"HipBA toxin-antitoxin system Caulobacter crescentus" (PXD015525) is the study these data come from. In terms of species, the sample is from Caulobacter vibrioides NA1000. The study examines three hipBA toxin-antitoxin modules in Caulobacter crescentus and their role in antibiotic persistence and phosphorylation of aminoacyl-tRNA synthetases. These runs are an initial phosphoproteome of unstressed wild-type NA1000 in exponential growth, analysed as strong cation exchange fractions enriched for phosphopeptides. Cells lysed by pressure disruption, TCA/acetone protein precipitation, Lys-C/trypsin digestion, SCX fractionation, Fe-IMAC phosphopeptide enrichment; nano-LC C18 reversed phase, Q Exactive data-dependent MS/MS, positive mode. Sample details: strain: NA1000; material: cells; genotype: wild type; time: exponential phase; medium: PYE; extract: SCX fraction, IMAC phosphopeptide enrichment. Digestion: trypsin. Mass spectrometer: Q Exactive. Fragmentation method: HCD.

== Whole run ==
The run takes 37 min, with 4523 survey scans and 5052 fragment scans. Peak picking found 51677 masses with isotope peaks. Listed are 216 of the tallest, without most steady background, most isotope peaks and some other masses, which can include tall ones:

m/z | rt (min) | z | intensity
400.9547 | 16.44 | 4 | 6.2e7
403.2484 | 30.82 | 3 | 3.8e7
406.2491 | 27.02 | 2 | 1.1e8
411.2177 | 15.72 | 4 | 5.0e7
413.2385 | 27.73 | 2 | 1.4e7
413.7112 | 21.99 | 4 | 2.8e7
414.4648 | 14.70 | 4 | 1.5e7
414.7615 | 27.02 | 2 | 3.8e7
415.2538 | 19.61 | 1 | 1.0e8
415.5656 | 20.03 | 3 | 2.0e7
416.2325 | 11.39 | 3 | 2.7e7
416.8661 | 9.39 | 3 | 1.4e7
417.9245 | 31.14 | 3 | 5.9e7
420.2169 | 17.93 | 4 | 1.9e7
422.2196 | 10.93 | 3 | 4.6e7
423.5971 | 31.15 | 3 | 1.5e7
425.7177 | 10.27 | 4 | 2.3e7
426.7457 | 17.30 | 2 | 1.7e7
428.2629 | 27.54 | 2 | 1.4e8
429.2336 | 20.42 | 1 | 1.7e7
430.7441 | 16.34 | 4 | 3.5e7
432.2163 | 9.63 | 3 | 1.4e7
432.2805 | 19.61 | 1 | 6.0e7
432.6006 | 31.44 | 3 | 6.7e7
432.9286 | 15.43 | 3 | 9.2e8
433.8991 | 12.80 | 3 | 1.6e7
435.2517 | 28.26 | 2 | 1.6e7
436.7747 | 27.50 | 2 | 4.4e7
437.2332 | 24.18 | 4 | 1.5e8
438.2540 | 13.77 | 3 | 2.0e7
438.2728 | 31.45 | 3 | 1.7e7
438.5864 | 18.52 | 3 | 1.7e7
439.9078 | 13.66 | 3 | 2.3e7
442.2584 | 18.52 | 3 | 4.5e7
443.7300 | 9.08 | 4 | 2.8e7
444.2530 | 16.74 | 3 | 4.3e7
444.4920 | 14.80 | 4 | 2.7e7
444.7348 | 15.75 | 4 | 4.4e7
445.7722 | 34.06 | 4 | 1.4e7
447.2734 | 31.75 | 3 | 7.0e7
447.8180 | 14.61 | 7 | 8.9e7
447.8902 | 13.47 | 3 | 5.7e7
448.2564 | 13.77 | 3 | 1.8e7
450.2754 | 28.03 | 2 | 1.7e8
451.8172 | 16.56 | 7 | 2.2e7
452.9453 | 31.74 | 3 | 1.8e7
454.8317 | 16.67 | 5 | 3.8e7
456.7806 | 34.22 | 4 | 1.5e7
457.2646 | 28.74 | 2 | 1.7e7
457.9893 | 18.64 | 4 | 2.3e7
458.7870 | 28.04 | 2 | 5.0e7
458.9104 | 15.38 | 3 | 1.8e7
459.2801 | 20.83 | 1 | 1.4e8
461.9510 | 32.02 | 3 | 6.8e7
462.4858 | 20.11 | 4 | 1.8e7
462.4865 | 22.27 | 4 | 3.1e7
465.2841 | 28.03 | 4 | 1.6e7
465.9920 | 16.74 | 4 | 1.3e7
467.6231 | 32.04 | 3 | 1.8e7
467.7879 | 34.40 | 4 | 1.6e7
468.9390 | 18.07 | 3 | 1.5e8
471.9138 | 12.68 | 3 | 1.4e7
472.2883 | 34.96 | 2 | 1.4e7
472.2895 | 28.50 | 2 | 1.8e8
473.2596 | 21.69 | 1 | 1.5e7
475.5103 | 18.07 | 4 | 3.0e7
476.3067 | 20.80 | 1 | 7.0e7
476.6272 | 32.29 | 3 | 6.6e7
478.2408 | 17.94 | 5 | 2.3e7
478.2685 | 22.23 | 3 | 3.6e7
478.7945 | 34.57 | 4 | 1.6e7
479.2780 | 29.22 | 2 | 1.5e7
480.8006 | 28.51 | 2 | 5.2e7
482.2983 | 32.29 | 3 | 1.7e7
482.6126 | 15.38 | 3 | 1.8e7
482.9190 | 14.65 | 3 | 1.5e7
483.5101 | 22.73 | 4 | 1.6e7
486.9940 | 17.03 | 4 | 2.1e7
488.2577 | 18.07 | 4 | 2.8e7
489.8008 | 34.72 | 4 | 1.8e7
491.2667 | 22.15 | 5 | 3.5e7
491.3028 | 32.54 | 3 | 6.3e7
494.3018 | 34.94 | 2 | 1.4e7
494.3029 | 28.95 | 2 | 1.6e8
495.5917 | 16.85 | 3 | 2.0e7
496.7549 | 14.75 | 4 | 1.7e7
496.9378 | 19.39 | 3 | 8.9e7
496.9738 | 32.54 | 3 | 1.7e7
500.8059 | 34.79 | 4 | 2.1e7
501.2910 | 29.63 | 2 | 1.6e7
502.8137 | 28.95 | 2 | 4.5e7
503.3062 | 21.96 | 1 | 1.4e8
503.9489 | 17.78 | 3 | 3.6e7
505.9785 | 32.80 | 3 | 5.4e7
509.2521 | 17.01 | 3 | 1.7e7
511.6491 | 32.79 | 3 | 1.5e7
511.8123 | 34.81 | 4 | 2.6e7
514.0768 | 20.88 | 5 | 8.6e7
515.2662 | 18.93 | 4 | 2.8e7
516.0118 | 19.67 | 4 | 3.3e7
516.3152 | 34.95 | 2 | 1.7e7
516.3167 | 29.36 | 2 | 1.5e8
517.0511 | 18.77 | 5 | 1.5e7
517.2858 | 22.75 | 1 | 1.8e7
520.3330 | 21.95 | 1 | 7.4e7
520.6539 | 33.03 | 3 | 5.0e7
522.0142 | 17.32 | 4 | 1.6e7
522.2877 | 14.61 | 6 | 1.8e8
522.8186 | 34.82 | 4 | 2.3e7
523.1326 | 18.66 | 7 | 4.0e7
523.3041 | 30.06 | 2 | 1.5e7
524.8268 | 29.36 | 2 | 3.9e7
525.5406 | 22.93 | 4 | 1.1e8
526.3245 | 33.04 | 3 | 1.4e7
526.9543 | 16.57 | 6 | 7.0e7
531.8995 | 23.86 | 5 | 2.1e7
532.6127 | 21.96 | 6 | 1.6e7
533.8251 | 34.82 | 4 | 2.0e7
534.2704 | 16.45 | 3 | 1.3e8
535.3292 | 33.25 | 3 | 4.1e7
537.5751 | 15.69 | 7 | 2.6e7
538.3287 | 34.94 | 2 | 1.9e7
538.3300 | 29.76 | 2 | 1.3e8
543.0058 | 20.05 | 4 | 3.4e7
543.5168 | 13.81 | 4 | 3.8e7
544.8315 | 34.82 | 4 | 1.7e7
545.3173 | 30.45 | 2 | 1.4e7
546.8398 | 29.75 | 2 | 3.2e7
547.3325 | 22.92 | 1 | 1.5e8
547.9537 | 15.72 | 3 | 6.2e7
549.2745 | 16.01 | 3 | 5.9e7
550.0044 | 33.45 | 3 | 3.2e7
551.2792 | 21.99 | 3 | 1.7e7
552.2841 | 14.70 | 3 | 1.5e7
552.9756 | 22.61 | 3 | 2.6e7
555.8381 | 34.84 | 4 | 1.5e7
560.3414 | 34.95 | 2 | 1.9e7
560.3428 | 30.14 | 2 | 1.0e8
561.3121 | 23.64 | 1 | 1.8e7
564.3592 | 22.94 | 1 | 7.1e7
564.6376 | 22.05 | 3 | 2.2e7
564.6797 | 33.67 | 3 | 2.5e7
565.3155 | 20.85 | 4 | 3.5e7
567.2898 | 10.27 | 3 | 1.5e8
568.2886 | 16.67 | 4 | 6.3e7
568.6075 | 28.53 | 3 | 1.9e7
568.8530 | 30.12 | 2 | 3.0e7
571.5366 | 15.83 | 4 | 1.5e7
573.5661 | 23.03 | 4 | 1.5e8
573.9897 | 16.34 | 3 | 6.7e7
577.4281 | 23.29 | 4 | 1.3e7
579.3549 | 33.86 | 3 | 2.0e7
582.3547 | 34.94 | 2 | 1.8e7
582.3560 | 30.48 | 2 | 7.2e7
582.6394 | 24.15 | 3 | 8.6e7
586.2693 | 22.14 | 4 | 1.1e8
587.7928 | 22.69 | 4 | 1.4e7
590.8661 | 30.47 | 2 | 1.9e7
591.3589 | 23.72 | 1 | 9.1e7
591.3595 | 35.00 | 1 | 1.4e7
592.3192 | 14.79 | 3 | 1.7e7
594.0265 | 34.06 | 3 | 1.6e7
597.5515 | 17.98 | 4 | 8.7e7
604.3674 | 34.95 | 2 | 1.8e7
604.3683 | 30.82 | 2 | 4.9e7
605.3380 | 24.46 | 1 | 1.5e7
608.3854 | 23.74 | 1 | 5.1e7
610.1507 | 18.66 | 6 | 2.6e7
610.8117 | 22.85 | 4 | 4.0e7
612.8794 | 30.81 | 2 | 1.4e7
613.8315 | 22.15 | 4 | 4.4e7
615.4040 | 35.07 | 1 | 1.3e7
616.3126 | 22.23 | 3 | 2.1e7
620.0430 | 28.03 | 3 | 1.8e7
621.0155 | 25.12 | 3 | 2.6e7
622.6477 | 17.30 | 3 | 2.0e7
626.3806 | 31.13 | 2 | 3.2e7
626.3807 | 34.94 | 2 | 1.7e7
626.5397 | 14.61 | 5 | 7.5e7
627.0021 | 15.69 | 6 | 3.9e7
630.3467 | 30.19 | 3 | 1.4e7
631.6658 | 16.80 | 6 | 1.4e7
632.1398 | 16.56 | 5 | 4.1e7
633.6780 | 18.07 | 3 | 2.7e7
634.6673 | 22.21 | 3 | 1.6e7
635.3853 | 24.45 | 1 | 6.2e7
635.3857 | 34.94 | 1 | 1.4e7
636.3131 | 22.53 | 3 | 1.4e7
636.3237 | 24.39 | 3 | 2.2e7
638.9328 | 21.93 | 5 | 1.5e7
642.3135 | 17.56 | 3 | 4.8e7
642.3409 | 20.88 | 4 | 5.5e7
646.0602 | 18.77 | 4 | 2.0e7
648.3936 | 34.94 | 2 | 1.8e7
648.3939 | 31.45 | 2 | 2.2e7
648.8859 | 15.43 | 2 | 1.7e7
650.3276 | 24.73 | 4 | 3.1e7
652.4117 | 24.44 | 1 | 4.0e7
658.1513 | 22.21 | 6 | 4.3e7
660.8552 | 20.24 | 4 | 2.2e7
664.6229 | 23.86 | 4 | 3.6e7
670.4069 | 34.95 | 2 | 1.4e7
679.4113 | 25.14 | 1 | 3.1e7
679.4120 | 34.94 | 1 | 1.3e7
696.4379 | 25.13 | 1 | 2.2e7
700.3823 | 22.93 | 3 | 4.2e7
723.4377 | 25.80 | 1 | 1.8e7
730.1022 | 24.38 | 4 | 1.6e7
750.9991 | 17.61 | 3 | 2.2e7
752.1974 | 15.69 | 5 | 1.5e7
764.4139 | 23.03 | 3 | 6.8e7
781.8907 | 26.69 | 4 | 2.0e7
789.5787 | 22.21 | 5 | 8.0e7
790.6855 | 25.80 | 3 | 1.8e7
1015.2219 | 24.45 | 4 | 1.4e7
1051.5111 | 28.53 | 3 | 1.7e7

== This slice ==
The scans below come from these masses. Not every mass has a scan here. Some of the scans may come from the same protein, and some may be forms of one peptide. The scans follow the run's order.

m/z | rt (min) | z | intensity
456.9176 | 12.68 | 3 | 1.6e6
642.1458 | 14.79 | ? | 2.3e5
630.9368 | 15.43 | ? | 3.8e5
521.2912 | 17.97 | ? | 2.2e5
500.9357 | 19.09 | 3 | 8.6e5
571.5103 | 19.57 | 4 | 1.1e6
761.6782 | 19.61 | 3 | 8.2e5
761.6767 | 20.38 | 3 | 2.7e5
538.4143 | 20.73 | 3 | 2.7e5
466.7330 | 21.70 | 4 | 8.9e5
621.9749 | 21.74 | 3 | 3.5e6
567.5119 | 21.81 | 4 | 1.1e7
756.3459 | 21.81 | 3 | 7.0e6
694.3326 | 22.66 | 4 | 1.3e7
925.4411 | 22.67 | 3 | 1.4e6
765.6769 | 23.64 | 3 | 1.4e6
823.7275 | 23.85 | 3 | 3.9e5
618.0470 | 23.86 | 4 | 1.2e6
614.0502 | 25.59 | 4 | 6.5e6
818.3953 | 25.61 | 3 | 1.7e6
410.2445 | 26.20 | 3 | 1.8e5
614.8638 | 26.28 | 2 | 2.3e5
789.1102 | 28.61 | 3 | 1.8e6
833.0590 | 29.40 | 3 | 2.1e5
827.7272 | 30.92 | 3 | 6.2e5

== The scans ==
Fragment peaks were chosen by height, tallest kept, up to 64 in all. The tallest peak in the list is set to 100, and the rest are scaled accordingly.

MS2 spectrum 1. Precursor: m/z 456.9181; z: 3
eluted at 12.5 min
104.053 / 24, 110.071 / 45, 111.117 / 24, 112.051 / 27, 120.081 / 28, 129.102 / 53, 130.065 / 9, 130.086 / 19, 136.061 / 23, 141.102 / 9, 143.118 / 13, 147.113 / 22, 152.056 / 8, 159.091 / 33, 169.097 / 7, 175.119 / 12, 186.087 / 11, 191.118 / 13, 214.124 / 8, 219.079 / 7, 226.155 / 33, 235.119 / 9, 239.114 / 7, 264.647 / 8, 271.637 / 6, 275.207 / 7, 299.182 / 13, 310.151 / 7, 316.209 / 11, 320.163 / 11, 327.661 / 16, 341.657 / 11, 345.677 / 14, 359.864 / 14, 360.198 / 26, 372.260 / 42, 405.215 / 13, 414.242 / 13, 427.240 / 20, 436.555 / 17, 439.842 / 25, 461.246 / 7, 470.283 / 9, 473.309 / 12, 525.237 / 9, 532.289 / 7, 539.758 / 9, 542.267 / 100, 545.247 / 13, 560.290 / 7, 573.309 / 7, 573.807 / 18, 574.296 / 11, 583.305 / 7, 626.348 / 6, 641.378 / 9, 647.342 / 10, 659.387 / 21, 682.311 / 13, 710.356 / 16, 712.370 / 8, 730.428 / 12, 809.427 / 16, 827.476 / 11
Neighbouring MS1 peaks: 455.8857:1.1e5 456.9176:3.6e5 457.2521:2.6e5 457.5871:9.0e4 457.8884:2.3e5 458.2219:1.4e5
Interpreted peaks:
- y1 +K, 147.113
- y2 +K, 275.207
- y3 +P, 372.260
- y4 +T, 473.309
- y5 +W, 659.387
- y6 +A, 730.428
- y7 +P, 827.476
- y7^2, 414.242
- b3 +RAA, 299.182
- b4 +Q, 427.240
- b4^2, 214.124
- b5 +D, 542.267
- b5^2, 271.637
- b6^2 +P, 320.163
- b7 +A, 710.356
- y1-H2O, 129.102
- y1-NH3, 130.086
- y5-H2O, 641.378
- b5-NH3, 525.237
- immonium W, 159.091
ID: RAAQDPAWTPKK 0.99
Source protein: 2-oxoglutarate dehydrogenase E1 component (sucA, A0A0H3C4B5)

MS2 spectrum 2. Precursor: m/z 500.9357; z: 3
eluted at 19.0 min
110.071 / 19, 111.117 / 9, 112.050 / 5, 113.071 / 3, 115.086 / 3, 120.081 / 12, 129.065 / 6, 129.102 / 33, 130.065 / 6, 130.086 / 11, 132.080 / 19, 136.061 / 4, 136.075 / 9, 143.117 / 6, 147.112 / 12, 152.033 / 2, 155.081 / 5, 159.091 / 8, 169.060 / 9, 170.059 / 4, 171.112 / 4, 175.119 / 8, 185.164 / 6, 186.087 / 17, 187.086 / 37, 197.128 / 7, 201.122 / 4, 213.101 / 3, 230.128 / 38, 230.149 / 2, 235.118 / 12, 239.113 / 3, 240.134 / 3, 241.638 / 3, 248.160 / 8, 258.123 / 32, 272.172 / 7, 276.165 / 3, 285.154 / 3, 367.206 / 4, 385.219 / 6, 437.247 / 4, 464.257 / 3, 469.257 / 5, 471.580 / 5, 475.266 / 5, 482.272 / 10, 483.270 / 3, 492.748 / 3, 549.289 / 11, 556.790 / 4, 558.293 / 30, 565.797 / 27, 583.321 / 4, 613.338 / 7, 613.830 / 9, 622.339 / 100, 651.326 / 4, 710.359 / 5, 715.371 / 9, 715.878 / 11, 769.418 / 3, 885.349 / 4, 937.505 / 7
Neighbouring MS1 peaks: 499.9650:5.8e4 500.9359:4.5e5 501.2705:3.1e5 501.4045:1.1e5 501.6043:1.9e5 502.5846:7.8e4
Interpreted peaks:
- y1 +K, 147.112
- y4 +GRD, 475.266
- y7^2 +RIE, 437.247
- y9^2 +QE, 565.797
- y10^2 +L, 622.339
- b2 +AW, 258.123
- y1-H2O, 129.102
- y1-NH3, 130.086
- y9-H2O^2, 556.790
- y10-H2O^2, 613.338
- y10-NH3^2, 613.830
- a2, 230.128
- immonium W, 159.091
ID: AWLQERIEGRDK 0.99
Source protein: 2-oxoglutarate dehydrogenase E1 component (sucA, A0A0H3C4B5)

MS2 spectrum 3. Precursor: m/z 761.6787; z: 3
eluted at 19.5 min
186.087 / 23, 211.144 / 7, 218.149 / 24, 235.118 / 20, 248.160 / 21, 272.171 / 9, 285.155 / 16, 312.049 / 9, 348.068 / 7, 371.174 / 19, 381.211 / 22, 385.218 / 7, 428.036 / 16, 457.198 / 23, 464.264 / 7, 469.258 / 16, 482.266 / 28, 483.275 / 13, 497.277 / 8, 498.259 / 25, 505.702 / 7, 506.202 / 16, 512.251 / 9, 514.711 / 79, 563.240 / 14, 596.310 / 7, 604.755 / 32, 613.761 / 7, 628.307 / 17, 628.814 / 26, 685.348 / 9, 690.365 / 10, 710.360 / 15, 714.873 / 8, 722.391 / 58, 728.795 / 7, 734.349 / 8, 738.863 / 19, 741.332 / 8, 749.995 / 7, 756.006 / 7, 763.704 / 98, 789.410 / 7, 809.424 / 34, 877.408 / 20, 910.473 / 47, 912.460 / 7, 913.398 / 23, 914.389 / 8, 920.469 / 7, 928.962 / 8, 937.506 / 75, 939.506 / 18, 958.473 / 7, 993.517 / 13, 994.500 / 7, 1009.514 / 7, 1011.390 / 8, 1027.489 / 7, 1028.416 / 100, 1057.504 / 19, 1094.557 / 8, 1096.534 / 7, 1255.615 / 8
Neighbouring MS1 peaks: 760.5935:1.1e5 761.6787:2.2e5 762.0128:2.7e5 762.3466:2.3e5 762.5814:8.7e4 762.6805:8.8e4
Interpreted peaks:
- y2 +AK, 218.149
- y3 +Y, 381.211
- y4 +M, 512.251
- y6 +PL, 722.391
- y7 +S, 809.424
- y8 +T, 910.473
- y9 +M(+15.99), 1057.504
- y11 +PT, 1255.615
- y11^2, 628.307
- b4, 498.259
- b6 +NE, 741.332
- b6^2, 371.174
- b8 +GD, 913.398
- b8^2, 457.198
- b9 +D, 1028.416
- b9^2, 514.711
- b10^2 +P, 563.240
- b11^2 +T, 613.761
- y10-CH4SO, 1094.557
- y11-CH4SO^2, 596.310
- b9-NH3, 1011.390
- b9-H2O^2, 505.702
- b9-NH3^2, 506.202
- b11-H2O^2, 604.755
- b13-H2O^2, 728.795
- prec-NH3^3, 756.006
- internal-PL, 211.144
- y11^2 iso1, 628.814
ID: RFGHNEGDDPTM(+15.99)TSPLMYAK 0.99
Source protein: 2-oxoglutarate dehydrogenase E1 component (sucA, A0A0H3C4B5)

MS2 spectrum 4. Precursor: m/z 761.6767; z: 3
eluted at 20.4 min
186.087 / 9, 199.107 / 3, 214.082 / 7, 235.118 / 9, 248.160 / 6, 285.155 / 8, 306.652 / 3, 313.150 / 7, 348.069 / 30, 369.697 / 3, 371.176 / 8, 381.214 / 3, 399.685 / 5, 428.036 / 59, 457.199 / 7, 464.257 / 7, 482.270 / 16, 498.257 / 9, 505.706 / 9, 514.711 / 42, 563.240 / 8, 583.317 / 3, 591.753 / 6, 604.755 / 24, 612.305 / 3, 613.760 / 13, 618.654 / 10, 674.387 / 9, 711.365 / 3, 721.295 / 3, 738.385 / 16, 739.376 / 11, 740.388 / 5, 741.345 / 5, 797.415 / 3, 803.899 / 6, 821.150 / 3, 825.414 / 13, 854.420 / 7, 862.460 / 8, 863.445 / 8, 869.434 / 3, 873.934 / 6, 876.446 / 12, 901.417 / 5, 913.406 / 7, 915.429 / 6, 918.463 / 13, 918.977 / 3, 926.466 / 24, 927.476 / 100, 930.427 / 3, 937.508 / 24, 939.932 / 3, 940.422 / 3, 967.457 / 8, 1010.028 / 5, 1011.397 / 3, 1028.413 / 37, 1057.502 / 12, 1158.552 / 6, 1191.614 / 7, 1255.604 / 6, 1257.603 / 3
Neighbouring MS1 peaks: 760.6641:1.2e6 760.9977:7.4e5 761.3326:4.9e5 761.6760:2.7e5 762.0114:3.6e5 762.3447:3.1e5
The same precursor as scan 3. A modification may sit on another residue here, which would move the fragments between the two sites. Recurring here: that scan's b8^2, b9, b9^2, b10^2, b11^2, y3, y9 and y11.
Interpreted peaks:
- y3 +YAK, 381.214
- y6 +PLM(+15.99), 738.385
- y6^2, 369.697
- y7 +S, 825.414
- y8 +T, 926.466
- y9 +M, 1057.502
- y10 +T, 1158.552
- y11 +P, 1255.604
- b4, 498.257
- b5 +N, 612.305
- b5^2, 306.652
- b6 +E, 741.345
- b6^2, 371.176
- b7^2 +G, 399.685
- b8^2 +D, 457.199
- b9 +D, 1028.413
- b9^2, 514.711
- b10^2 +P, 563.240
- b11^2 +T, 613.760
- y6-CH4SO, 674.387
- y8-CH4SO, 862.460
- y11-CH4SO, 1191.614
- b9-NH3, 1011.397
- b9-H2O^2, 505.706
- b11-H2O^2, 604.755
- b13-NH3^2, 721.295
ID: RFGHNEGDDPTMTSPLM(+15.99)YAK 0.99
Source protein: 2-oxoglutarate dehydrogenase E1 component (sucA, A0A0H3C4B5)

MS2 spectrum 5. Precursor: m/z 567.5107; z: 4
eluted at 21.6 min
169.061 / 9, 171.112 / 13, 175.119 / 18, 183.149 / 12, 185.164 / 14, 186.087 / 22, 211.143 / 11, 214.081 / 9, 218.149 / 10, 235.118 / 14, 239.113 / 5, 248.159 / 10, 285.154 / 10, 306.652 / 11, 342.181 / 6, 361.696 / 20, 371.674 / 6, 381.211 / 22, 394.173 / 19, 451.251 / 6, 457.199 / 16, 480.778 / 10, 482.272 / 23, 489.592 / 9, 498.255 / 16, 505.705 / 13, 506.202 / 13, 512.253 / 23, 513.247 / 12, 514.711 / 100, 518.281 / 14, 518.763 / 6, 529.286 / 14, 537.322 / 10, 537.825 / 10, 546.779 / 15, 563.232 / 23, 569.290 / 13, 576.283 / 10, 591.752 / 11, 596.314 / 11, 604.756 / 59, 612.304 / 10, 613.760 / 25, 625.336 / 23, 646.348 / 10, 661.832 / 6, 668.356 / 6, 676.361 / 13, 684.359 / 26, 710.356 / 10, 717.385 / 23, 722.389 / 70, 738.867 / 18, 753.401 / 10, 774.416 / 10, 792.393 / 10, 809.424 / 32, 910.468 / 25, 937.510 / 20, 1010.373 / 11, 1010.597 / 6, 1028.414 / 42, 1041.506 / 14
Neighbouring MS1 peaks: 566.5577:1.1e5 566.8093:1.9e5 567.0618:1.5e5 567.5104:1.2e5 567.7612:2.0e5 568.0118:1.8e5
Compared with scan 4, the neutral mass is about 15.99 Da lighter. Recurring here: scan 4's b4, b5^2, b8^2, b9, b9^2, b10^2, b11^2 and y3. Moved by the same mass, divided by the ion's charge: that scan's y6 to 722.389, y6^2 to 361.696, y7 to 809.424, y8 to 910.468, y9 to 1041.506.
Interpreted peaks:
- y2 +AK, 218.149
- y3 +Y, 381.211
- y4 +M, 512.253
- y5 +L, 625.336
- y6 +P, 722.389
- y6^2, 361.696
- y7 +S, 809.424
- y8 +T, 910.468
- y9 +M, 1041.506
- b4, 498.255
- b5^2 +N, 306.652
- b8^2 +EGD, 457.199
- b9 +D, 1028.414
- b9^2, 514.711
- b10^2 +P, 563.232
- b11^2 +T, 613.760
- y7-NH3, 792.393
- b9-H2O^2, 505.705
- b9-NH3^2, 506.202
- b11-H2O^2, 604.756
- internal-PL-CO, 183.149
- internal-PL, 211.143
- internal-PLM, 342.181
- internal-PLMYA, 576.283
ID: RFGHNEGDDPTMTSPLMYAK 0.99
Source protein: 2-oxoglutarate dehydrogenase E1 component (sucA, A0A0H3C4B5)

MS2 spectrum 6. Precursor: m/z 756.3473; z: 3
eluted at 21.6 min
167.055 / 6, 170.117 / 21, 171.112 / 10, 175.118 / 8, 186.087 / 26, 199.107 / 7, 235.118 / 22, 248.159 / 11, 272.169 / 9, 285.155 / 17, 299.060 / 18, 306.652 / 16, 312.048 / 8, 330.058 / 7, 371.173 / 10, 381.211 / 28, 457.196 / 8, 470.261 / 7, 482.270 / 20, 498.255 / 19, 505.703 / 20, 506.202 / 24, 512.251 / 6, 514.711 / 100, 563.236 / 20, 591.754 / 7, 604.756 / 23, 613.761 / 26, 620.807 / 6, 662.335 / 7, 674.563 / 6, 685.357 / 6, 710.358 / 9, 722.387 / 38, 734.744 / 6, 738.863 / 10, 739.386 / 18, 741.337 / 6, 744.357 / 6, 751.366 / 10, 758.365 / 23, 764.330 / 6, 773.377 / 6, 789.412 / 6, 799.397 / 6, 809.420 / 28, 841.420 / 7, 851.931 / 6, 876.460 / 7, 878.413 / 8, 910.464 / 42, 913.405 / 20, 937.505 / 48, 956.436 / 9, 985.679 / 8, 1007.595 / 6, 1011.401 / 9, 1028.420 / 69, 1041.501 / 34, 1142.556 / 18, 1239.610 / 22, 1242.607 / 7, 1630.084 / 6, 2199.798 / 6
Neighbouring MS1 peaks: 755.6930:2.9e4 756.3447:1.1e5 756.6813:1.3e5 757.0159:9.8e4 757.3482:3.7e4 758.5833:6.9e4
The same neutral mass as scan 5, at another charge and at about the same time. Shared peaks include that scan's b10^2, b11^2, y3, y4, y6, y7, y8 and y9.
Interpreted peaks:
- y3 +YAK, 381.211
- y4 +M, 512.251
- y6 +PL, 722.387
- y7 +S, 809.420
- y8 +T, 910.464
- y9 +M, 1041.501
- y10 +T, 1142.556
- y11 +P, 1239.610
- b4, 498.255
- b5^2 +N, 306.652
- b6 +E, 741.337
- b6^2, 371.173
- b8^2 +GD, 457.196
- b9 +D, 1028.420
- b9^2, 514.711
- b10^2 +P, 563.236
- b11^2 +T, 613.761
- b9-H2O^2, 505.703
- b9-NH3^2, 506.202
- b11-H2O^2, 604.756
- a4, 470.261
- internal-PT-CO, 171.112
- internal-PT, 199.107
ID: RFGHNEGDDPTMTSPLMYAK 0.99
Source protein: 2-oxoglutarate dehydrogenase E1 component (sucA, A0A0H3C4B5)

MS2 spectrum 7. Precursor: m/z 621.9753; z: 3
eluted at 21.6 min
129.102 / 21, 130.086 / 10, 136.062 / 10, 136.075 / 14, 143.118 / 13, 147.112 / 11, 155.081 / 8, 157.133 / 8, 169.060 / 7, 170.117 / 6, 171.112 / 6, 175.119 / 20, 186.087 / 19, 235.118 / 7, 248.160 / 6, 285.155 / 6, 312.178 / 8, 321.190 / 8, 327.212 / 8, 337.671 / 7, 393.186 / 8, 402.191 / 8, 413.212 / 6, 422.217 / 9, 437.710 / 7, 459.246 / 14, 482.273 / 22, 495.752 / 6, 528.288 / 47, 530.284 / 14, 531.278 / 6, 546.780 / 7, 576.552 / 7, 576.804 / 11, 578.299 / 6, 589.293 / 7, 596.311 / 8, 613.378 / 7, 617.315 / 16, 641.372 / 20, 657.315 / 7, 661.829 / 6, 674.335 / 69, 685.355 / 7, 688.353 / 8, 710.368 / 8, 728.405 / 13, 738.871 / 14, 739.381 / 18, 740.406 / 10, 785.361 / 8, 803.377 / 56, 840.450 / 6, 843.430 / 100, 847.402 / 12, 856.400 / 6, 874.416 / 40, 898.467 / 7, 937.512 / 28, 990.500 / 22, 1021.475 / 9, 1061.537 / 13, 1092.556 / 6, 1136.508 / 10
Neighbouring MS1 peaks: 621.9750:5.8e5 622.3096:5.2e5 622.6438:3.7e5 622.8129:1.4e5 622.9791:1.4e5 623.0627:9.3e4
Interpreted peaks:
- y1 +R, 175.119
- y2 +H, 312.178
- y3 +F, 459.246
- y4 +A, 530.284
- y5 +S, 617.315
- y6 +G, 674.335
- y6^2, 337.671
- y7 +E, 803.377
- y7^2, 402.191
- y8 +A, 874.416
- y8^2, 437.710
- y9 +F, 1021.475
- y10 +D, 1136.508
- b3 +RAV, 327.212
- b5 +SN, 528.288
- b6 +L, 641.372
- b6^2, 321.190
- b7 +S, 728.405
- b8 +D, 843.430
- b8^2, 422.217
- b9 +F, 990.500
- b9^2, 495.752
- b10 +A, 1061.537
- b10^2, 531.278
- y6-NH3, 657.315
- y7-H2O, 785.361
- y7-H2O^2, 393.186
- y8-H2O, 856.400
- b8-H2O^2, 413.212
- a6, 613.378
- internal-AV-CO, 143.118
- internal-AV, 171.112
ID: RAVSNLSDFAEGSAFHR 0.99
Source protein: 2-oxoglutarate dehydrogenase E1 component (sucA, A0A0H3C4B5)

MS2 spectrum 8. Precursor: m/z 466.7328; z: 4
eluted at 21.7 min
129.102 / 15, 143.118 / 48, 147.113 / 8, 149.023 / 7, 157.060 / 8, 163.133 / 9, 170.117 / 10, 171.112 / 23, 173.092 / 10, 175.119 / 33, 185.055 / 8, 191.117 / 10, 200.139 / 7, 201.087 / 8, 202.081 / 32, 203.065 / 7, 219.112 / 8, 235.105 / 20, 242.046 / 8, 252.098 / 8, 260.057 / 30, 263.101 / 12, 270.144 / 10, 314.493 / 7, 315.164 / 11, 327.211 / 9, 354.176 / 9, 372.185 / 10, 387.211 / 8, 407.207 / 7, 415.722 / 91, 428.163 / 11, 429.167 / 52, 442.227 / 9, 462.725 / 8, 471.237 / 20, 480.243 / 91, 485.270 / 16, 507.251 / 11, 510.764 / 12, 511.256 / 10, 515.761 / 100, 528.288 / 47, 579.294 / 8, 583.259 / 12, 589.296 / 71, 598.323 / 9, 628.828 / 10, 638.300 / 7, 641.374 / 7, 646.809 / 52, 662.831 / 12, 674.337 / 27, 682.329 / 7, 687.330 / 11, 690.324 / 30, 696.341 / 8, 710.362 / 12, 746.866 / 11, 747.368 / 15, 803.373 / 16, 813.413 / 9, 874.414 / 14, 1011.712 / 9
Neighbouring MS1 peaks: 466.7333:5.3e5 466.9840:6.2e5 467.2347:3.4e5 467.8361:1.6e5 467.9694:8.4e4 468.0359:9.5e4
The same neutral mass and time as scan 7, whose b3, b5, b6, y6, y7 and y8 are here too. So this is probably the same peptide, although on its own this scan gives no match.
Interpreted peaks: no ion series assigned
ID: none found

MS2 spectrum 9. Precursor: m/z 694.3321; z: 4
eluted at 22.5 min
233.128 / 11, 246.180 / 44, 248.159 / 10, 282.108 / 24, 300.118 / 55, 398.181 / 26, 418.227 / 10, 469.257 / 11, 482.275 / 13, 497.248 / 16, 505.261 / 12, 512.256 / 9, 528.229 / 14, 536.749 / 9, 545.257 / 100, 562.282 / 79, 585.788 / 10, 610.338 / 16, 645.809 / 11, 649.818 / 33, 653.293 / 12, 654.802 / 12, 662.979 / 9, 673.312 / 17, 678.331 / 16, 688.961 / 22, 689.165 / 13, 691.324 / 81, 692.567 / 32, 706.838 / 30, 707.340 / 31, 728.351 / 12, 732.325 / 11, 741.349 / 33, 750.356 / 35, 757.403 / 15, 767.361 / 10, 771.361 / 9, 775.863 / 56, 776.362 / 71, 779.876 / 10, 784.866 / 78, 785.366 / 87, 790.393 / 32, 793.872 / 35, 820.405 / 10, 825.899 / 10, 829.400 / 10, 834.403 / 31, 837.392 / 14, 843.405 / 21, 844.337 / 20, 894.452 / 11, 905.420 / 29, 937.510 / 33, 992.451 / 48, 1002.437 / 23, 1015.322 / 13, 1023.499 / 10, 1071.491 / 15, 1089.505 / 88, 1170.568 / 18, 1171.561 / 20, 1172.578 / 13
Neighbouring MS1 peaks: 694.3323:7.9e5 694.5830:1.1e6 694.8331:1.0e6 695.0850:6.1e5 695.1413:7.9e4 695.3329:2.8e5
Interpreted peaks:
- y2 +VK, 246.180
- y4 +GD, 418.227
- y5 +S, 505.261
- y6 +G, 562.282
- y7 +E, 691.324
- y8 +V, 790.393
- y9 +D, 905.420
- y10 +S, 992.451
- y11 +P, 1089.505
- y11^2, 545.257
- y20^3, 673.312
- b3 +PYH, 398.181
- b4 +V, 497.248
- b5 +I, 610.338
- b6 +F, 757.403
- b7 +H, 894.452
- b8 +E, 1023.499
- b8^2, 512.256
- b9 +F, 1170.568
- b9^2, 585.788
- b10^2 +Q, 649.818
- b11^2 +G, 678.331
- b12^2 +G, 706.838
- b13^2 +S, 750.356
- b14^2 +S, 793.872
- b15^2 +V, 843.405
- y11-H2O, 1071.491
- b13-H2O^2, 741.349
- b14-H2O^2, 784.866
- b14-NH3^2, 785.366
- b15-H2O^2, 834.403
- a2, 233.128
- a4, 469.257
- internal-PSD-H2O, 282.108
- internal-PSD, 300.118
- internal-PSDVE, 528.229
- b12^2 iso1, 707.340
ID: PYHVIFHEFQGGSSVPSDVEGSGDVK 0.99
Source protein: 2-oxoglutarate dehydrogenase E1 component (sucA, A0A0H3C4B5)

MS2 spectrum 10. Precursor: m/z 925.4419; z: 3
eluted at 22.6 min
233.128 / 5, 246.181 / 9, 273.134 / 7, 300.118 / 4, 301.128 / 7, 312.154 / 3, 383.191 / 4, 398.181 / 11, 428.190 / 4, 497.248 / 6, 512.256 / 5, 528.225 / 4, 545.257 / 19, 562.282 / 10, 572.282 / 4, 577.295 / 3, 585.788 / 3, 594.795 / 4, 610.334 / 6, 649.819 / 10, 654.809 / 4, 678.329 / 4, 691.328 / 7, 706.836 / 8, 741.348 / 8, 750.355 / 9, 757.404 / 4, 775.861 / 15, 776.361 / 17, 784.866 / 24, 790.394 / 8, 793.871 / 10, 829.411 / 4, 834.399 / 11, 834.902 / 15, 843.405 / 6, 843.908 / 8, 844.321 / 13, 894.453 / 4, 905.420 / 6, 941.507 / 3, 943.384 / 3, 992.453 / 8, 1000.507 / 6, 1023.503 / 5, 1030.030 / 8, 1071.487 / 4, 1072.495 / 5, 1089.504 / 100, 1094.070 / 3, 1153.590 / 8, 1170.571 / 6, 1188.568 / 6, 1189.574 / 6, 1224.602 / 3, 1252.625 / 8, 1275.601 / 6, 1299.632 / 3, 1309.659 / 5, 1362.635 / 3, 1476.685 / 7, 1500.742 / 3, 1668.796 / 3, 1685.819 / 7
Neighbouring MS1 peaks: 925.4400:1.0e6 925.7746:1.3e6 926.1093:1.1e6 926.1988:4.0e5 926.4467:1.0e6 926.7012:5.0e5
The same neutral mass as scan 9, in a different charge state and at about the same time. Recurring here: scan 9's y2, y6, y7, y8, y9, y10, y11 and y11^2.
Interpreted peaks:
- y2 +VK, 246.181
- y6, 562.282
- y7 +E, 691.328
- y8 +V, 790.394
- y9 +D, 905.420
- y10 +S, 992.453
- y11 +P, 1089.504
- y11^2, 545.257
- y12 +V, 1188.568
- y12^2, 594.795
- y13 +S, 1275.601
- y14 +S, 1362.635
- y16 +GG, 1476.685
- b3 +PYH, 398.181
- b4 +V, 497.248
- b5 +I, 610.334
- b6 +F, 757.404
- b7 +H, 894.453
- b8 +E, 1023.503
- b8^2, 512.256
- b9 +F, 1170.571
- b9^2, 585.788
- b10^2 +Q, 649.819
- b11^2 +G, 678.329
- b12^2 +G, 706.836
- b13^2 +S, 750.355
- b14^2 +S, 793.871
- b15 +V, 1685.819
- b15^2, 843.405
- y6-NH3^2, 273.134
- y11-H2O, 1071.487
- b13-H2O^2, 741.348
- b14-H2O^2, 784.866
- b15-H2O^2, 834.399
- a2, 233.128
- internal-PSD, 300.118
- internal-YH, 301.128
- internal-PSDVE, 528.225
- b15-H2O^2 iso1, 834.902
- b15^2 iso1, 843.908
- y11-H2O iso1, 1072.495
- y12 iso1, 1189.574
ID: PYHVIFHEFQGGSSVPSDVEGSGDVK 0.99
Source protein: 2-oxoglutarate dehydrogenase E1 component (sucA, A0A0H3C4B5)

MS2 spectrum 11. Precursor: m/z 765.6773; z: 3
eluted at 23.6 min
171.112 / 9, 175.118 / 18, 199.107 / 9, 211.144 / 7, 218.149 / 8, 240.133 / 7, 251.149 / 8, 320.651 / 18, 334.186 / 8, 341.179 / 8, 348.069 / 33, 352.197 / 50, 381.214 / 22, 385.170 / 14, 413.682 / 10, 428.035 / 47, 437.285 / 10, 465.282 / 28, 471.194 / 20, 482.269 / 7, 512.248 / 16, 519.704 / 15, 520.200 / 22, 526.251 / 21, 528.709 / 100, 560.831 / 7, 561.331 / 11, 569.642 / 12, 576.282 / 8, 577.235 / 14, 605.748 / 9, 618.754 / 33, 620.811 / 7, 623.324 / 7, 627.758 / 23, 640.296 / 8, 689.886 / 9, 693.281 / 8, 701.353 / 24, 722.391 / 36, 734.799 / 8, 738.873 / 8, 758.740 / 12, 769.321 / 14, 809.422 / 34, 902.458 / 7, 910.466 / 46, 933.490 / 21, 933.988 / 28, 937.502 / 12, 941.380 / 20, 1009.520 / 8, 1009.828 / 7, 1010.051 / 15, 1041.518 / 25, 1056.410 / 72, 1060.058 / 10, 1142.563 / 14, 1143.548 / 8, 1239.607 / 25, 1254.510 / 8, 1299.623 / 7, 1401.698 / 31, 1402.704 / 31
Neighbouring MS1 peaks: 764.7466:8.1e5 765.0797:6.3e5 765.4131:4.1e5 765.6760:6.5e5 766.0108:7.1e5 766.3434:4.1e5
Compared with scan 6, this peptide measures about 27.99 Da heavier. The peaks in common include scan 6's y3, y4, y6, y7, y8, y9, y10 and y11. Shifted by that mass, divided by the ion's charge: scan 6's b4 to 526.251, b5^2 to 320.651, b6^2 to 385.170, b8^2 to 471.194, b9 to 1056.410.
Interpreted peaks:
- y2 +AK, 218.149
- y3 +Y, 381.214
- y4 +M, 512.248
- y6 +PL, 722.391
- y7 +S, 809.422
- y8 +T, 910.466
- y9 +M, 1041.518
- y10 +T, 1142.563
- y11 +P, 1239.607
- b4, 526.251
- b5 +N, 640.296
- b5^2, 320.651
- b6^2 +E, 385.170
- b7^2 +G, 413.682
- b8 +D, 941.380
- b8^2, 471.194
- b9 +D, 1056.410
- b9^2, 528.709
- b10^2 +P, 577.235
- b11 +T, 1254.510
- b11^2, 627.758
- b12^2 +M, 693.281
- b9-H2O^2, 519.704
- b9-NH3^2, 520.200
- b11-H2O^2, 618.754
- b13-H2O^2, 734.799
- internal-PT-CO, 171.112
- internal-PT, 199.107
- internal-PL, 211.144
- internal-PLMYA, 576.282
ID: (+27.99)-RFGHNEGDDPTMTSPLMYAK 0.80
Source protein: 2-oxoglutarate dehydrogenase E1 component (sucA, A0A0H3C4B5), if the peptide is right

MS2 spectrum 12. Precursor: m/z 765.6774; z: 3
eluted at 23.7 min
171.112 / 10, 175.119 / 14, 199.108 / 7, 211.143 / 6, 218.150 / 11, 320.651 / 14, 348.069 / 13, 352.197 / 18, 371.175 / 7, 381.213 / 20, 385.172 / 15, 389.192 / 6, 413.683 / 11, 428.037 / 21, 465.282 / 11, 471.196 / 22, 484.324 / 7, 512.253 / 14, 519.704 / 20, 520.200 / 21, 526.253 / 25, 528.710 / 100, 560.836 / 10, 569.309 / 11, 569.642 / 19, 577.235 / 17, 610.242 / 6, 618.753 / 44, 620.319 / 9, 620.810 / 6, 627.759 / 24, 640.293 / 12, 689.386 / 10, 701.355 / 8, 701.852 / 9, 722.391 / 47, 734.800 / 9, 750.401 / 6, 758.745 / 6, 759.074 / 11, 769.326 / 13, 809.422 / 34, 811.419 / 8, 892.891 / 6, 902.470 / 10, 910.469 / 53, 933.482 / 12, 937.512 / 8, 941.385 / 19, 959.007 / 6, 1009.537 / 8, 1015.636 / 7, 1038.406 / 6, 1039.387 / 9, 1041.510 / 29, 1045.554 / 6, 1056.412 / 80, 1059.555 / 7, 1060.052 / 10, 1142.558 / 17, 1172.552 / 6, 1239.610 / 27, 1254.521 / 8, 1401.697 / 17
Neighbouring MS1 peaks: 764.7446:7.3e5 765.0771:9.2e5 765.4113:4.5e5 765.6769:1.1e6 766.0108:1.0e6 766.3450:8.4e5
Relative to scan 6, this peptide measures about 27.99 Da heavier. The peaks in common include scan 6's y3, y4, y6, y7, y8, y9, y10 and y11. Moved by the same mass, divided by the ion's charge: scan 6's b4 to 526.253, b5^2 to 320.651, b6^2 to 385.172, b8^2 to 471.196, b9 to 1056.412.
Interpreted peaks:
- y2 +AK, 218.150
- y3 +Y, 381.213
- y4 +M, 512.253
- y6 +PL, 722.391
- y7 +S, 809.422
- y8 +T, 910.469
- y9 +M, 1041.510
- y10 +T, 1142.558
- y11 +P, 1239.610
- b3 +(+27.99)-RFG, 389.192
- b4 +H, 526.253
- b5 +N, 640.293
- b5^2, 320.651
- b6^2 +E, 385.172
- b7^2 +G, 413.683
- b8 +D, 941.385
- b8^2, 471.196
- b9 +D, 1056.412
- b9^2, 528.710
- b10^2 +P, 577.235
- b11 +T, 1254.521
- b11^2, 627.759
- b9-H2O, 1038.406
- b9-NH3, 1039.387
- b9-H2O^2, 519.704
- b9-NH3^2, 520.200
- b11-H2O^2, 618.753
- b13-H2O^2, 734.800
- internal-PT-CO, 171.112
- internal-PT, 199.108
- internal-PL, 211.143
ID: (+27.99)-RFGHNEGDDPTMTSPLMYAK 0.90
Source protein: 2-oxoglutarate dehydrogenase E1 component (sucA, A0A0H3C4B5)

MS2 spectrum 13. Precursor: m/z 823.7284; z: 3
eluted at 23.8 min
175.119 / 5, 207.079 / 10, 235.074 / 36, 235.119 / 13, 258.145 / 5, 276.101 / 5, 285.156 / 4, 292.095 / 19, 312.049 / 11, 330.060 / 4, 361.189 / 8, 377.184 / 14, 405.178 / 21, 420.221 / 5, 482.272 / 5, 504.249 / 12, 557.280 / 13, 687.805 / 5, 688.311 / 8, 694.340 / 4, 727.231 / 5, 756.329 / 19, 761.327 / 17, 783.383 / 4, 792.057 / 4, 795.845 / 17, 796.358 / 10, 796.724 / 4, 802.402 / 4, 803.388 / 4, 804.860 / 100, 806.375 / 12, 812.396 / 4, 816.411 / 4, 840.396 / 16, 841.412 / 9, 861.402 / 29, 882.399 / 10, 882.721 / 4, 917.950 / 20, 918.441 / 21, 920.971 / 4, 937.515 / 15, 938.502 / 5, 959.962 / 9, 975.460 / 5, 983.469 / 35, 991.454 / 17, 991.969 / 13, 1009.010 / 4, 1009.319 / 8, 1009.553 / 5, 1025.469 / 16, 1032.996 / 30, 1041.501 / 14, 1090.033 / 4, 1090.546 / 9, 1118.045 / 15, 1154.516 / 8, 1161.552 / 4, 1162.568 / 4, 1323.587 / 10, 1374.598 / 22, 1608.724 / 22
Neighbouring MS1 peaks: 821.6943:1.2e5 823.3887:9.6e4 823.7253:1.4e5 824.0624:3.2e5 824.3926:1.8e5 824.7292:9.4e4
Interpreted peaks:
- y1 +R, 175.119
- y4 +SSA, 420.221
- y5 +H, 557.280
- y7 +PE, 783.383
- y8 +G, 840.396
- y10 +GQ, 1025.469
- y11 +E, 1154.516
- y13 +GY, 1374.598
- y13^2, 687.805
- y14^2 +H, 756.329
- y15 +P, 1608.724
- y15^2, 804.860
- y16^2 +L, 861.402
- y17^2 +L, 917.950
- y18^2 +M, 983.469
- y19^2 +V, 1032.996
- y21^2 +GL, 1118.045
- y22^2 +S, 1161.552
- b2 +M(+15.99)S, 235.074
- b3 +G, 292.095
- b4 +L, 405.178
- b5 +V, 504.249
- y15-H2O^2, 795.845
- y15-NH3^2, 796.358
- b15-H2O^2, 806.375
- a2, 207.079
- a4, 377.184
- internal-PH, 235.119
- internal-SGL, 258.145
- y13^2 iso1, 688.311
ID: M(+15.99)SGLVMLLPHGYEGQGPEHSSAR 0.99
Source protein: 2-oxoglutarate dehydrogenase E1 component (sucA, A0A0H3C4B5)

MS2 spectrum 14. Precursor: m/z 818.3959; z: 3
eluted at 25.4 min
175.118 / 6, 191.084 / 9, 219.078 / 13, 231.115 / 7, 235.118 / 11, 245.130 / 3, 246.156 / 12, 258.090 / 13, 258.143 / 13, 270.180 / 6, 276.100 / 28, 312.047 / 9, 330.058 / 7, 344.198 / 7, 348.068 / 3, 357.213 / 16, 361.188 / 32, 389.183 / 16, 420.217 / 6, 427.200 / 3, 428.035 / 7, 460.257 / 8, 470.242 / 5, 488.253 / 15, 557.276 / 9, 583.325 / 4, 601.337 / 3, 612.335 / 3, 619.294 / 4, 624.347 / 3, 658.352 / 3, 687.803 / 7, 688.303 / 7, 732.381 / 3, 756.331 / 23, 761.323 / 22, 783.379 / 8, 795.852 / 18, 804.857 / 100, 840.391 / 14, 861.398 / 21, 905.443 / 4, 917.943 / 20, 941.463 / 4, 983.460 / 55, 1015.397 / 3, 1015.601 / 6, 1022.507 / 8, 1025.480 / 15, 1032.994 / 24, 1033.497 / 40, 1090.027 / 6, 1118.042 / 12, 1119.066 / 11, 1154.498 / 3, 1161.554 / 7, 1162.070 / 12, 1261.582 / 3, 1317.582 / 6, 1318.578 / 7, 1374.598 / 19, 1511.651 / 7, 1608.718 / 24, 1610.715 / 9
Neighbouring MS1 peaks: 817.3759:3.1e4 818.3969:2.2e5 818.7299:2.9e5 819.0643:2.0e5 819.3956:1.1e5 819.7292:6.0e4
Against scan 13, the neutral mass is about 16.00 Da lighter. Shared peaks include scan 13's y15, y15^2, y16^2, y17^2, y18^2, y19^2, y21^2 and y22^2. Moved by the same mass: scan 13's b2 to 219.078, b3 to 276.100, b4 to 389.183, b5 to 488.253.
Interpreted peaks:
- y1 +R, 175.118
- y2 +A, 246.156
- y4 +SS, 420.217
- y5 +H, 557.276
- y7 +PE, 783.379
- y8 +G, 840.391
- y10 +GQ, 1025.480
- y12 +YE, 1317.582
- y13 +G, 1374.598
- y13^2, 687.803
- y14 +H, 1511.651
- y14^2, 756.331
- y15 +P, 1608.718
- y15^2, 804.857
- y16^2 +L, 861.398
- y17^2 +L, 917.943
- y18^2 +M, 983.460
- y19^2 +V, 1032.994
- y21^2 +GL, 1118.042
- y22^2 +S, 1161.554
- b2 +MS, 219.078
- b3 +G, 276.100
- b4 +L, 389.183
- b5 +V, 488.253
- b6 +M, 619.294
- b7 +L, 732.381
- y15-H2O^2, 795.852
- b3-H2O, 258.090
- b5-H2O, 470.242
- a2, 191.084
- a4, 361.188
- a5, 460.257
- internal-VM, 231.115
- internal-PH, 235.118
- internal-ML, 245.130
- internal-SGL, 258.143
- internal-GLV, 270.180
- internal-LVM, 344.198
- internal-SGLV, 357.213
- y13^2 iso1, 688.303
- y19^2 iso1, 1033.497
- y12 iso1, 1318.578
ID: MSGLVMLLPHGYEGQGPEHSSAR 0.99
Source protein: 2-oxoglutarate dehydrogenase E1 component (sucA, A0A0H3C4B5)

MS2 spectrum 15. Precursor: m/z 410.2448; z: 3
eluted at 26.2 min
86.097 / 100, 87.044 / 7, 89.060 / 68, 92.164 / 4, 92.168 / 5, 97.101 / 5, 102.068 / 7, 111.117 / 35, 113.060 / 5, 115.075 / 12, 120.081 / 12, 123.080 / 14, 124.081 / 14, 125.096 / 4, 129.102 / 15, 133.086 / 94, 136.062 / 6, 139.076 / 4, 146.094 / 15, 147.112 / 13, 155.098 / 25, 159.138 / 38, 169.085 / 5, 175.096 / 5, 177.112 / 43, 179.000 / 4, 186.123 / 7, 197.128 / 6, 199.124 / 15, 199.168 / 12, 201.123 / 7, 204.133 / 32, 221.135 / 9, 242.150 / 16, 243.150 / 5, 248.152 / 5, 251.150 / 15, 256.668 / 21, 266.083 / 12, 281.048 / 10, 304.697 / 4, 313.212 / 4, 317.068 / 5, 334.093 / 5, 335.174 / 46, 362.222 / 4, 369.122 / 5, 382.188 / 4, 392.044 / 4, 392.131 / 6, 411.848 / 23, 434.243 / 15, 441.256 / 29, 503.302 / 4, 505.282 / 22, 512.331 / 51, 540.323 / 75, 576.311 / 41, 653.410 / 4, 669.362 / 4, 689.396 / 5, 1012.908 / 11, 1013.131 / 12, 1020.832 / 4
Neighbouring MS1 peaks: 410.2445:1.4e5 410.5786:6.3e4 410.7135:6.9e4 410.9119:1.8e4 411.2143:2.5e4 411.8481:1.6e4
Interpreted peaks:
- y1 +K, 147.112
- y2 +G, 204.133
- y3 +M, 335.174
- y4 +V, 434.243
- y5 +A, 505.282
- y6 +A, 576.311
- y7 +L, 689.396
- b4, 441.256
- b4^2, 221.135
- b5 +V, 540.323
- b6 +L, 653.410
- y1-H2O, 129.102
- y2-H2O, 186.123
- a5, 512.331
- internal-AAV, 242.150
- immonium L/I, 86.097
ID: GRLNVLAAVMGK 0.99
Source protein: 2-oxoglutarate dehydrogenase E1 component (sucA, A0A0H3C4B5)

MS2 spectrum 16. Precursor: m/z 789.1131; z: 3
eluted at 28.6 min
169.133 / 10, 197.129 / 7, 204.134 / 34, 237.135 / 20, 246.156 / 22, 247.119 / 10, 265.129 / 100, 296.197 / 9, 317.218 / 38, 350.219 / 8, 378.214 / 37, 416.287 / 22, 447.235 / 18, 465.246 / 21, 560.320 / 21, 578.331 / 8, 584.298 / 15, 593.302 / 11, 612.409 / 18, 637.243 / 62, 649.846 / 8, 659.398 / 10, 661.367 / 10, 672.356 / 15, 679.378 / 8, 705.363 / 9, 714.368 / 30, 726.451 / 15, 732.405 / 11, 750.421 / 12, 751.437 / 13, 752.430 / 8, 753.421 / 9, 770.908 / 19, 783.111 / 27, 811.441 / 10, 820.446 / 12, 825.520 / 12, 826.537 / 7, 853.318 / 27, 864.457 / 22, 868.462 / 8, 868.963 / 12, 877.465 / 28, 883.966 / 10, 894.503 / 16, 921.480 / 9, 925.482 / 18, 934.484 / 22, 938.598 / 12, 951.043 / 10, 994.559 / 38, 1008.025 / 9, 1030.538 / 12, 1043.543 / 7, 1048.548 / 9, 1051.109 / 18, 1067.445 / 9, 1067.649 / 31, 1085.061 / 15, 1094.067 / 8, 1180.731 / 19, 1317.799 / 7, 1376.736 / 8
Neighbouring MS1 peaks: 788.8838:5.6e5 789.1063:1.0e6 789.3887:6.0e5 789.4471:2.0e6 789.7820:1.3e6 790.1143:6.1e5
Interpreted peaks:
- y2 +GK, 204.134
- y3 +I, 317.218
- y4 +V, 416.287
- y6 +PV, 612.409
- y7 +N, 726.451
- y8 +V, 825.520
- y9 +I, 938.598
- y10 +E, 1067.649
- y11 +L, 1180.731
- y12 +H, 1317.799
- y12^2, 659.398
- y14^2 +PS, 751.437
- y17^2 +TAN, 894.503
- y18^2 +L, 951.043
- y19^2 +S, 994.559
- y20^2 +L, 1051.109
- b2 +(+27.99)-VH, 265.129
- b3 +L, 378.214
- b4 +S, 465.246
- b5 +L, 578.331
- b6 +T, 679.378
- b7 +A, 750.421
- b8 +N, 864.457
- b10 +PS, 1048.548
- b11^2 +H, 593.302
- b12^2 +L, 649.846
- b13^2 +E, 714.368
- b14^2 +I, 770.908
- b15^2 +V, 820.446
- b16^2 +N, 877.465
- b2-H2O, 247.119
- b4-H2O, 447.235
- b5-H2O, 560.320
- b6-H2O, 661.367
- b7-H2O, 732.405
- b10-H2O, 1030.538
- b11-H2O^2, 584.298
- b13-H2O^2, 705.363
- b15-H2O^2, 811.441
- b16-H2O^2, 868.462
- a2, 237.135
- a3, 350.219
- prec-H2O^3, 783.111
- internal-PV-CO, 169.133
- internal-PV, 197.129
- internal-PVV, 296.197
- b16-H2O^2 iso1, 868.963
ID: (+27.99)-VHLSLTANPSHLEIVNPVVIGK 0.90
Source protein: 2-oxoglutarate dehydrogenase E1 component (sucA, A0A0H3C4B5)

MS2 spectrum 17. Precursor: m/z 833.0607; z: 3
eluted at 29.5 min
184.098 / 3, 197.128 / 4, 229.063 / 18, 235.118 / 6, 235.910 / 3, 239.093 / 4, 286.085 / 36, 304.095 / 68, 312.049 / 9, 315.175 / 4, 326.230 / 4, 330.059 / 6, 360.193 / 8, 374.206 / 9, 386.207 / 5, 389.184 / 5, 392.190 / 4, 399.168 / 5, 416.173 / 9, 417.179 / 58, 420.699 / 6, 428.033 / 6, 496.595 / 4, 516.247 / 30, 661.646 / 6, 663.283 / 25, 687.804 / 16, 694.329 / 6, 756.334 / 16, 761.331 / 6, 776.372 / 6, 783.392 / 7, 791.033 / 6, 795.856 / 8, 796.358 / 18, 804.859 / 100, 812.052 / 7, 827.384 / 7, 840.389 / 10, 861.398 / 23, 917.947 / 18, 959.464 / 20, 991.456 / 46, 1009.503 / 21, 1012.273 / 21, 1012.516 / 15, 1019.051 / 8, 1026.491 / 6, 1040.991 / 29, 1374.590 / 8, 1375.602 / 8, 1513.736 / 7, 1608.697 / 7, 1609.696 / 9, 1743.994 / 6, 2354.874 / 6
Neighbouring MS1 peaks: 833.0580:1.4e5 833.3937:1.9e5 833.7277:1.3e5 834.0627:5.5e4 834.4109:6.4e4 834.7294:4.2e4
Interpreted peaks:
- y7^2, 392.190
- y8 +G, 840.389
- y8^2, 420.699
- y13, 1374.590
- y13^2, 687.804
- y14^2 +H, 756.334
- y15 +P, 1608.697
- y15^2, 804.859
- y16^2 +L, 861.398
- y17^2 +L, 917.947
- y18^2 +M(+15.99), 991.456
- y19^2 +V, 1040.991
- b3 +(+27.99)-MSG, 304.095
- b4 +L, 417.179
- b5 +V, 516.247
- b6 +M(+15.99), 663.283
- b7 +L, 776.372
- y3-H2O, 315.175
- y15-H2O^2, 795.856
- y15-NH3^2, 796.358
- y18-CH4SO^2, 959.464
- b2-H2O, 229.063
- b3-H2O, 286.085
- b4-H2O, 399.168
- a4, 389.184
- prec-NH3^3, 827.384
- internal-PH, 235.118
- internal-LVM(+15.99), 360.193
- internal-M(+15.99)LL, 374.206
- y13 iso1, 1375.602
- y15 iso1, 1609.696
ID: (+27.99)-MSGLVM(+15.99)LLPHGYEGQGPEHSSAR 0.40
Source protein: 2-oxoglutarate dehydrogenase E1 component (sucA, A0A0H3C4B5), if the peptide is right

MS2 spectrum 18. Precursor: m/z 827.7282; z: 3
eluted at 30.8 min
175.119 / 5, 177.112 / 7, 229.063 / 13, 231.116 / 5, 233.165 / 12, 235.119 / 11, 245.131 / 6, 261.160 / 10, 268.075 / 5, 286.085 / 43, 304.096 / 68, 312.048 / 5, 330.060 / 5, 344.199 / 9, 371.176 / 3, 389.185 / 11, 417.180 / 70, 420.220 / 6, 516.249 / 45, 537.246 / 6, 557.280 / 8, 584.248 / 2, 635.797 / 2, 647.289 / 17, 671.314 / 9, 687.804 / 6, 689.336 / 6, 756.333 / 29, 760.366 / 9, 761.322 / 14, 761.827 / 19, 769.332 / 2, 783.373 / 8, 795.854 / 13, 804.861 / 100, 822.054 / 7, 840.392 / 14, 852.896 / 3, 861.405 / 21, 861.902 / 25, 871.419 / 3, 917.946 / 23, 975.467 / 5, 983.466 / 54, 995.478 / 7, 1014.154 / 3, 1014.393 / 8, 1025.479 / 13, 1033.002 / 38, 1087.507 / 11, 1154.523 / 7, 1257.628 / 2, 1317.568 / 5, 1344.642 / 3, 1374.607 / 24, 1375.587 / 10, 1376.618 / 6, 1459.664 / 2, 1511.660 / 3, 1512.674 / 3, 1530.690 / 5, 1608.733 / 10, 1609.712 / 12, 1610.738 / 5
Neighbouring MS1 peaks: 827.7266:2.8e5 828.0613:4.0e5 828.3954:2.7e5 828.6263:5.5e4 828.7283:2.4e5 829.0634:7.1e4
Compared with scan 14, the neutral mass is about 28.00 Da heavier. Recurring here: that scan's y13^2, y14, y14^2, y15^2, y16^2, y17^2, y18^2 and y19^2. Shifted by that mass: scan 14's b3 to 304.096, b4 to 417.180, b5 to 516.249, b6 to 647.289, b7 to 760.366.
Interpreted peaks:
- y1 +R, 175.119
- y4 +SSA, 420.220
- y5 +H, 557.280
- y7 +PE, 783.373
- y8 +G, 840.392
- y10 +GQ, 1025.479
- y11 +E, 1154.523
- y12 +Y, 1317.568
- y13 +G, 1374.607
- y13^2, 687.804
- y14 +H, 1511.660
- y14^2, 756.333
- y15^2 +P, 804.861
- y16^2 +L, 861.405
- y17^2 +L, 917.946
- y18^2 +M, 983.466
- y19^2 +V, 1033.002
- b3 +(+27.99)-MSG, 304.096
- b4 +L, 417.180
- b5 +V, 516.249
- b6 +M, 647.289
- b7 +L, 760.366
- y15-H2O^2, 795.854
- y16-NH3^2, 852.896
- b2-H2O, 229.063
- b3-H2O, 286.085
- a4, 389.185
- prec-NH3^3, 822.054
- internal-VM, 231.116
- internal-PH, 235.119
- internal-ML, 245.131
- internal-LVM, 344.199
- internal-PHGYE, 584.248
- y16^2 iso1, 861.902
- y14 iso1, 1512.674
ID: (+27.99)-MSGLVMLLPHGYEGQGPEHSSAR 0.90
Source protein: 2-oxoglutarate dehydrogenase E1 component (sucA, A0A0H3C4B5)

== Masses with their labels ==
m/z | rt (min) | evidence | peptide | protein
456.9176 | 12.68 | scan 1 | RAAQDPAWTPKK | sucA
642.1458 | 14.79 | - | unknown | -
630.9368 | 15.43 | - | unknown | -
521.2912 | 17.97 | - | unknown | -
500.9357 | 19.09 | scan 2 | AWLQERIEGRDK | sucA
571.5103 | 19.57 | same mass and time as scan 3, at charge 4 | RFGHNEGDDPTM(+15.99)TSPLMYAK | sucA
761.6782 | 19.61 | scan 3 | RFGHNEGDDPTM(+15.99)TSPLMYAK | sucA
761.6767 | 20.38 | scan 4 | RFGHNEGDDPTMTSPLM(+15.99)YAK | sucA
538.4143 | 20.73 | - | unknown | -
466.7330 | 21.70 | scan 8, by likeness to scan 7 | RAVSNLSDFAEGSAFHR | sucA
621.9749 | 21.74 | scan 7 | RAVSNLSDFAEGSAFHR | sucA
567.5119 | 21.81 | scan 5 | RFGHNEGDDPTMTSPLMYAK | sucA
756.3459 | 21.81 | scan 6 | RFGHNEGDDPTMTSPLMYAK | sucA
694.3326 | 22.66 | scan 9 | PYHVIFHEFQGGSSVPSDVEGSGDVK | sucA
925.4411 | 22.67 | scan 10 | PYHVIFHEFQGGSSVPSDVEGSGDVK | sucA
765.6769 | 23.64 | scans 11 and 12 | (+27.99)-RFGHNEGDDPTMTSPLMYAK | sucA
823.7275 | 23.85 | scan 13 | M(+15.99)SGLVMLLPHGYEGQGPEHSSAR | sucA
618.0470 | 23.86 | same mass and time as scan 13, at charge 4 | M(+15.99)SGLVMLLPHGYEGQGPEHSSAR | sucA
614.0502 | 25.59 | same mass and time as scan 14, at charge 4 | MSGLVMLLPHGYEGQGPEHSSAR | sucA
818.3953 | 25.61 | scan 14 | MSGLVMLLPHGYEGQGPEHSSAR | sucA
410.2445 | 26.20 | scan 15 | GRLNVLAAVMGK | sucA
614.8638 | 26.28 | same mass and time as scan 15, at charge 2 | GRLNVLAAVMGK | sucA
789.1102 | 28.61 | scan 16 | (+27.99)-VHLSLTANPSHLEIVNPVVIGK | sucA
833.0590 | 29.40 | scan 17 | (+27.99)-MSGLVM(+15.99)LLPHGYEGQGPEHSSAR (only a guess) | sucA, if the peptide is right
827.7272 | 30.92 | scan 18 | (+27.99)-MSGLVMLLPHGYEGQGPEHSSAR | sucA

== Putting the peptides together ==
- Scans 1, 2, 3, 4, 5, 6, 7, 9, 10, 12, 13, 14, 15, 16 and 18: 8 peptides of 2-oxoglutarate dehydrogenase E1 component (sucA, A0A0H3C4B5). These scans cover residues 60-71, 213-224, 295-332, 348-369, 496-515, 753-775 and 828-844 of its 987 residues. Scans 11 and 17 may belong here too.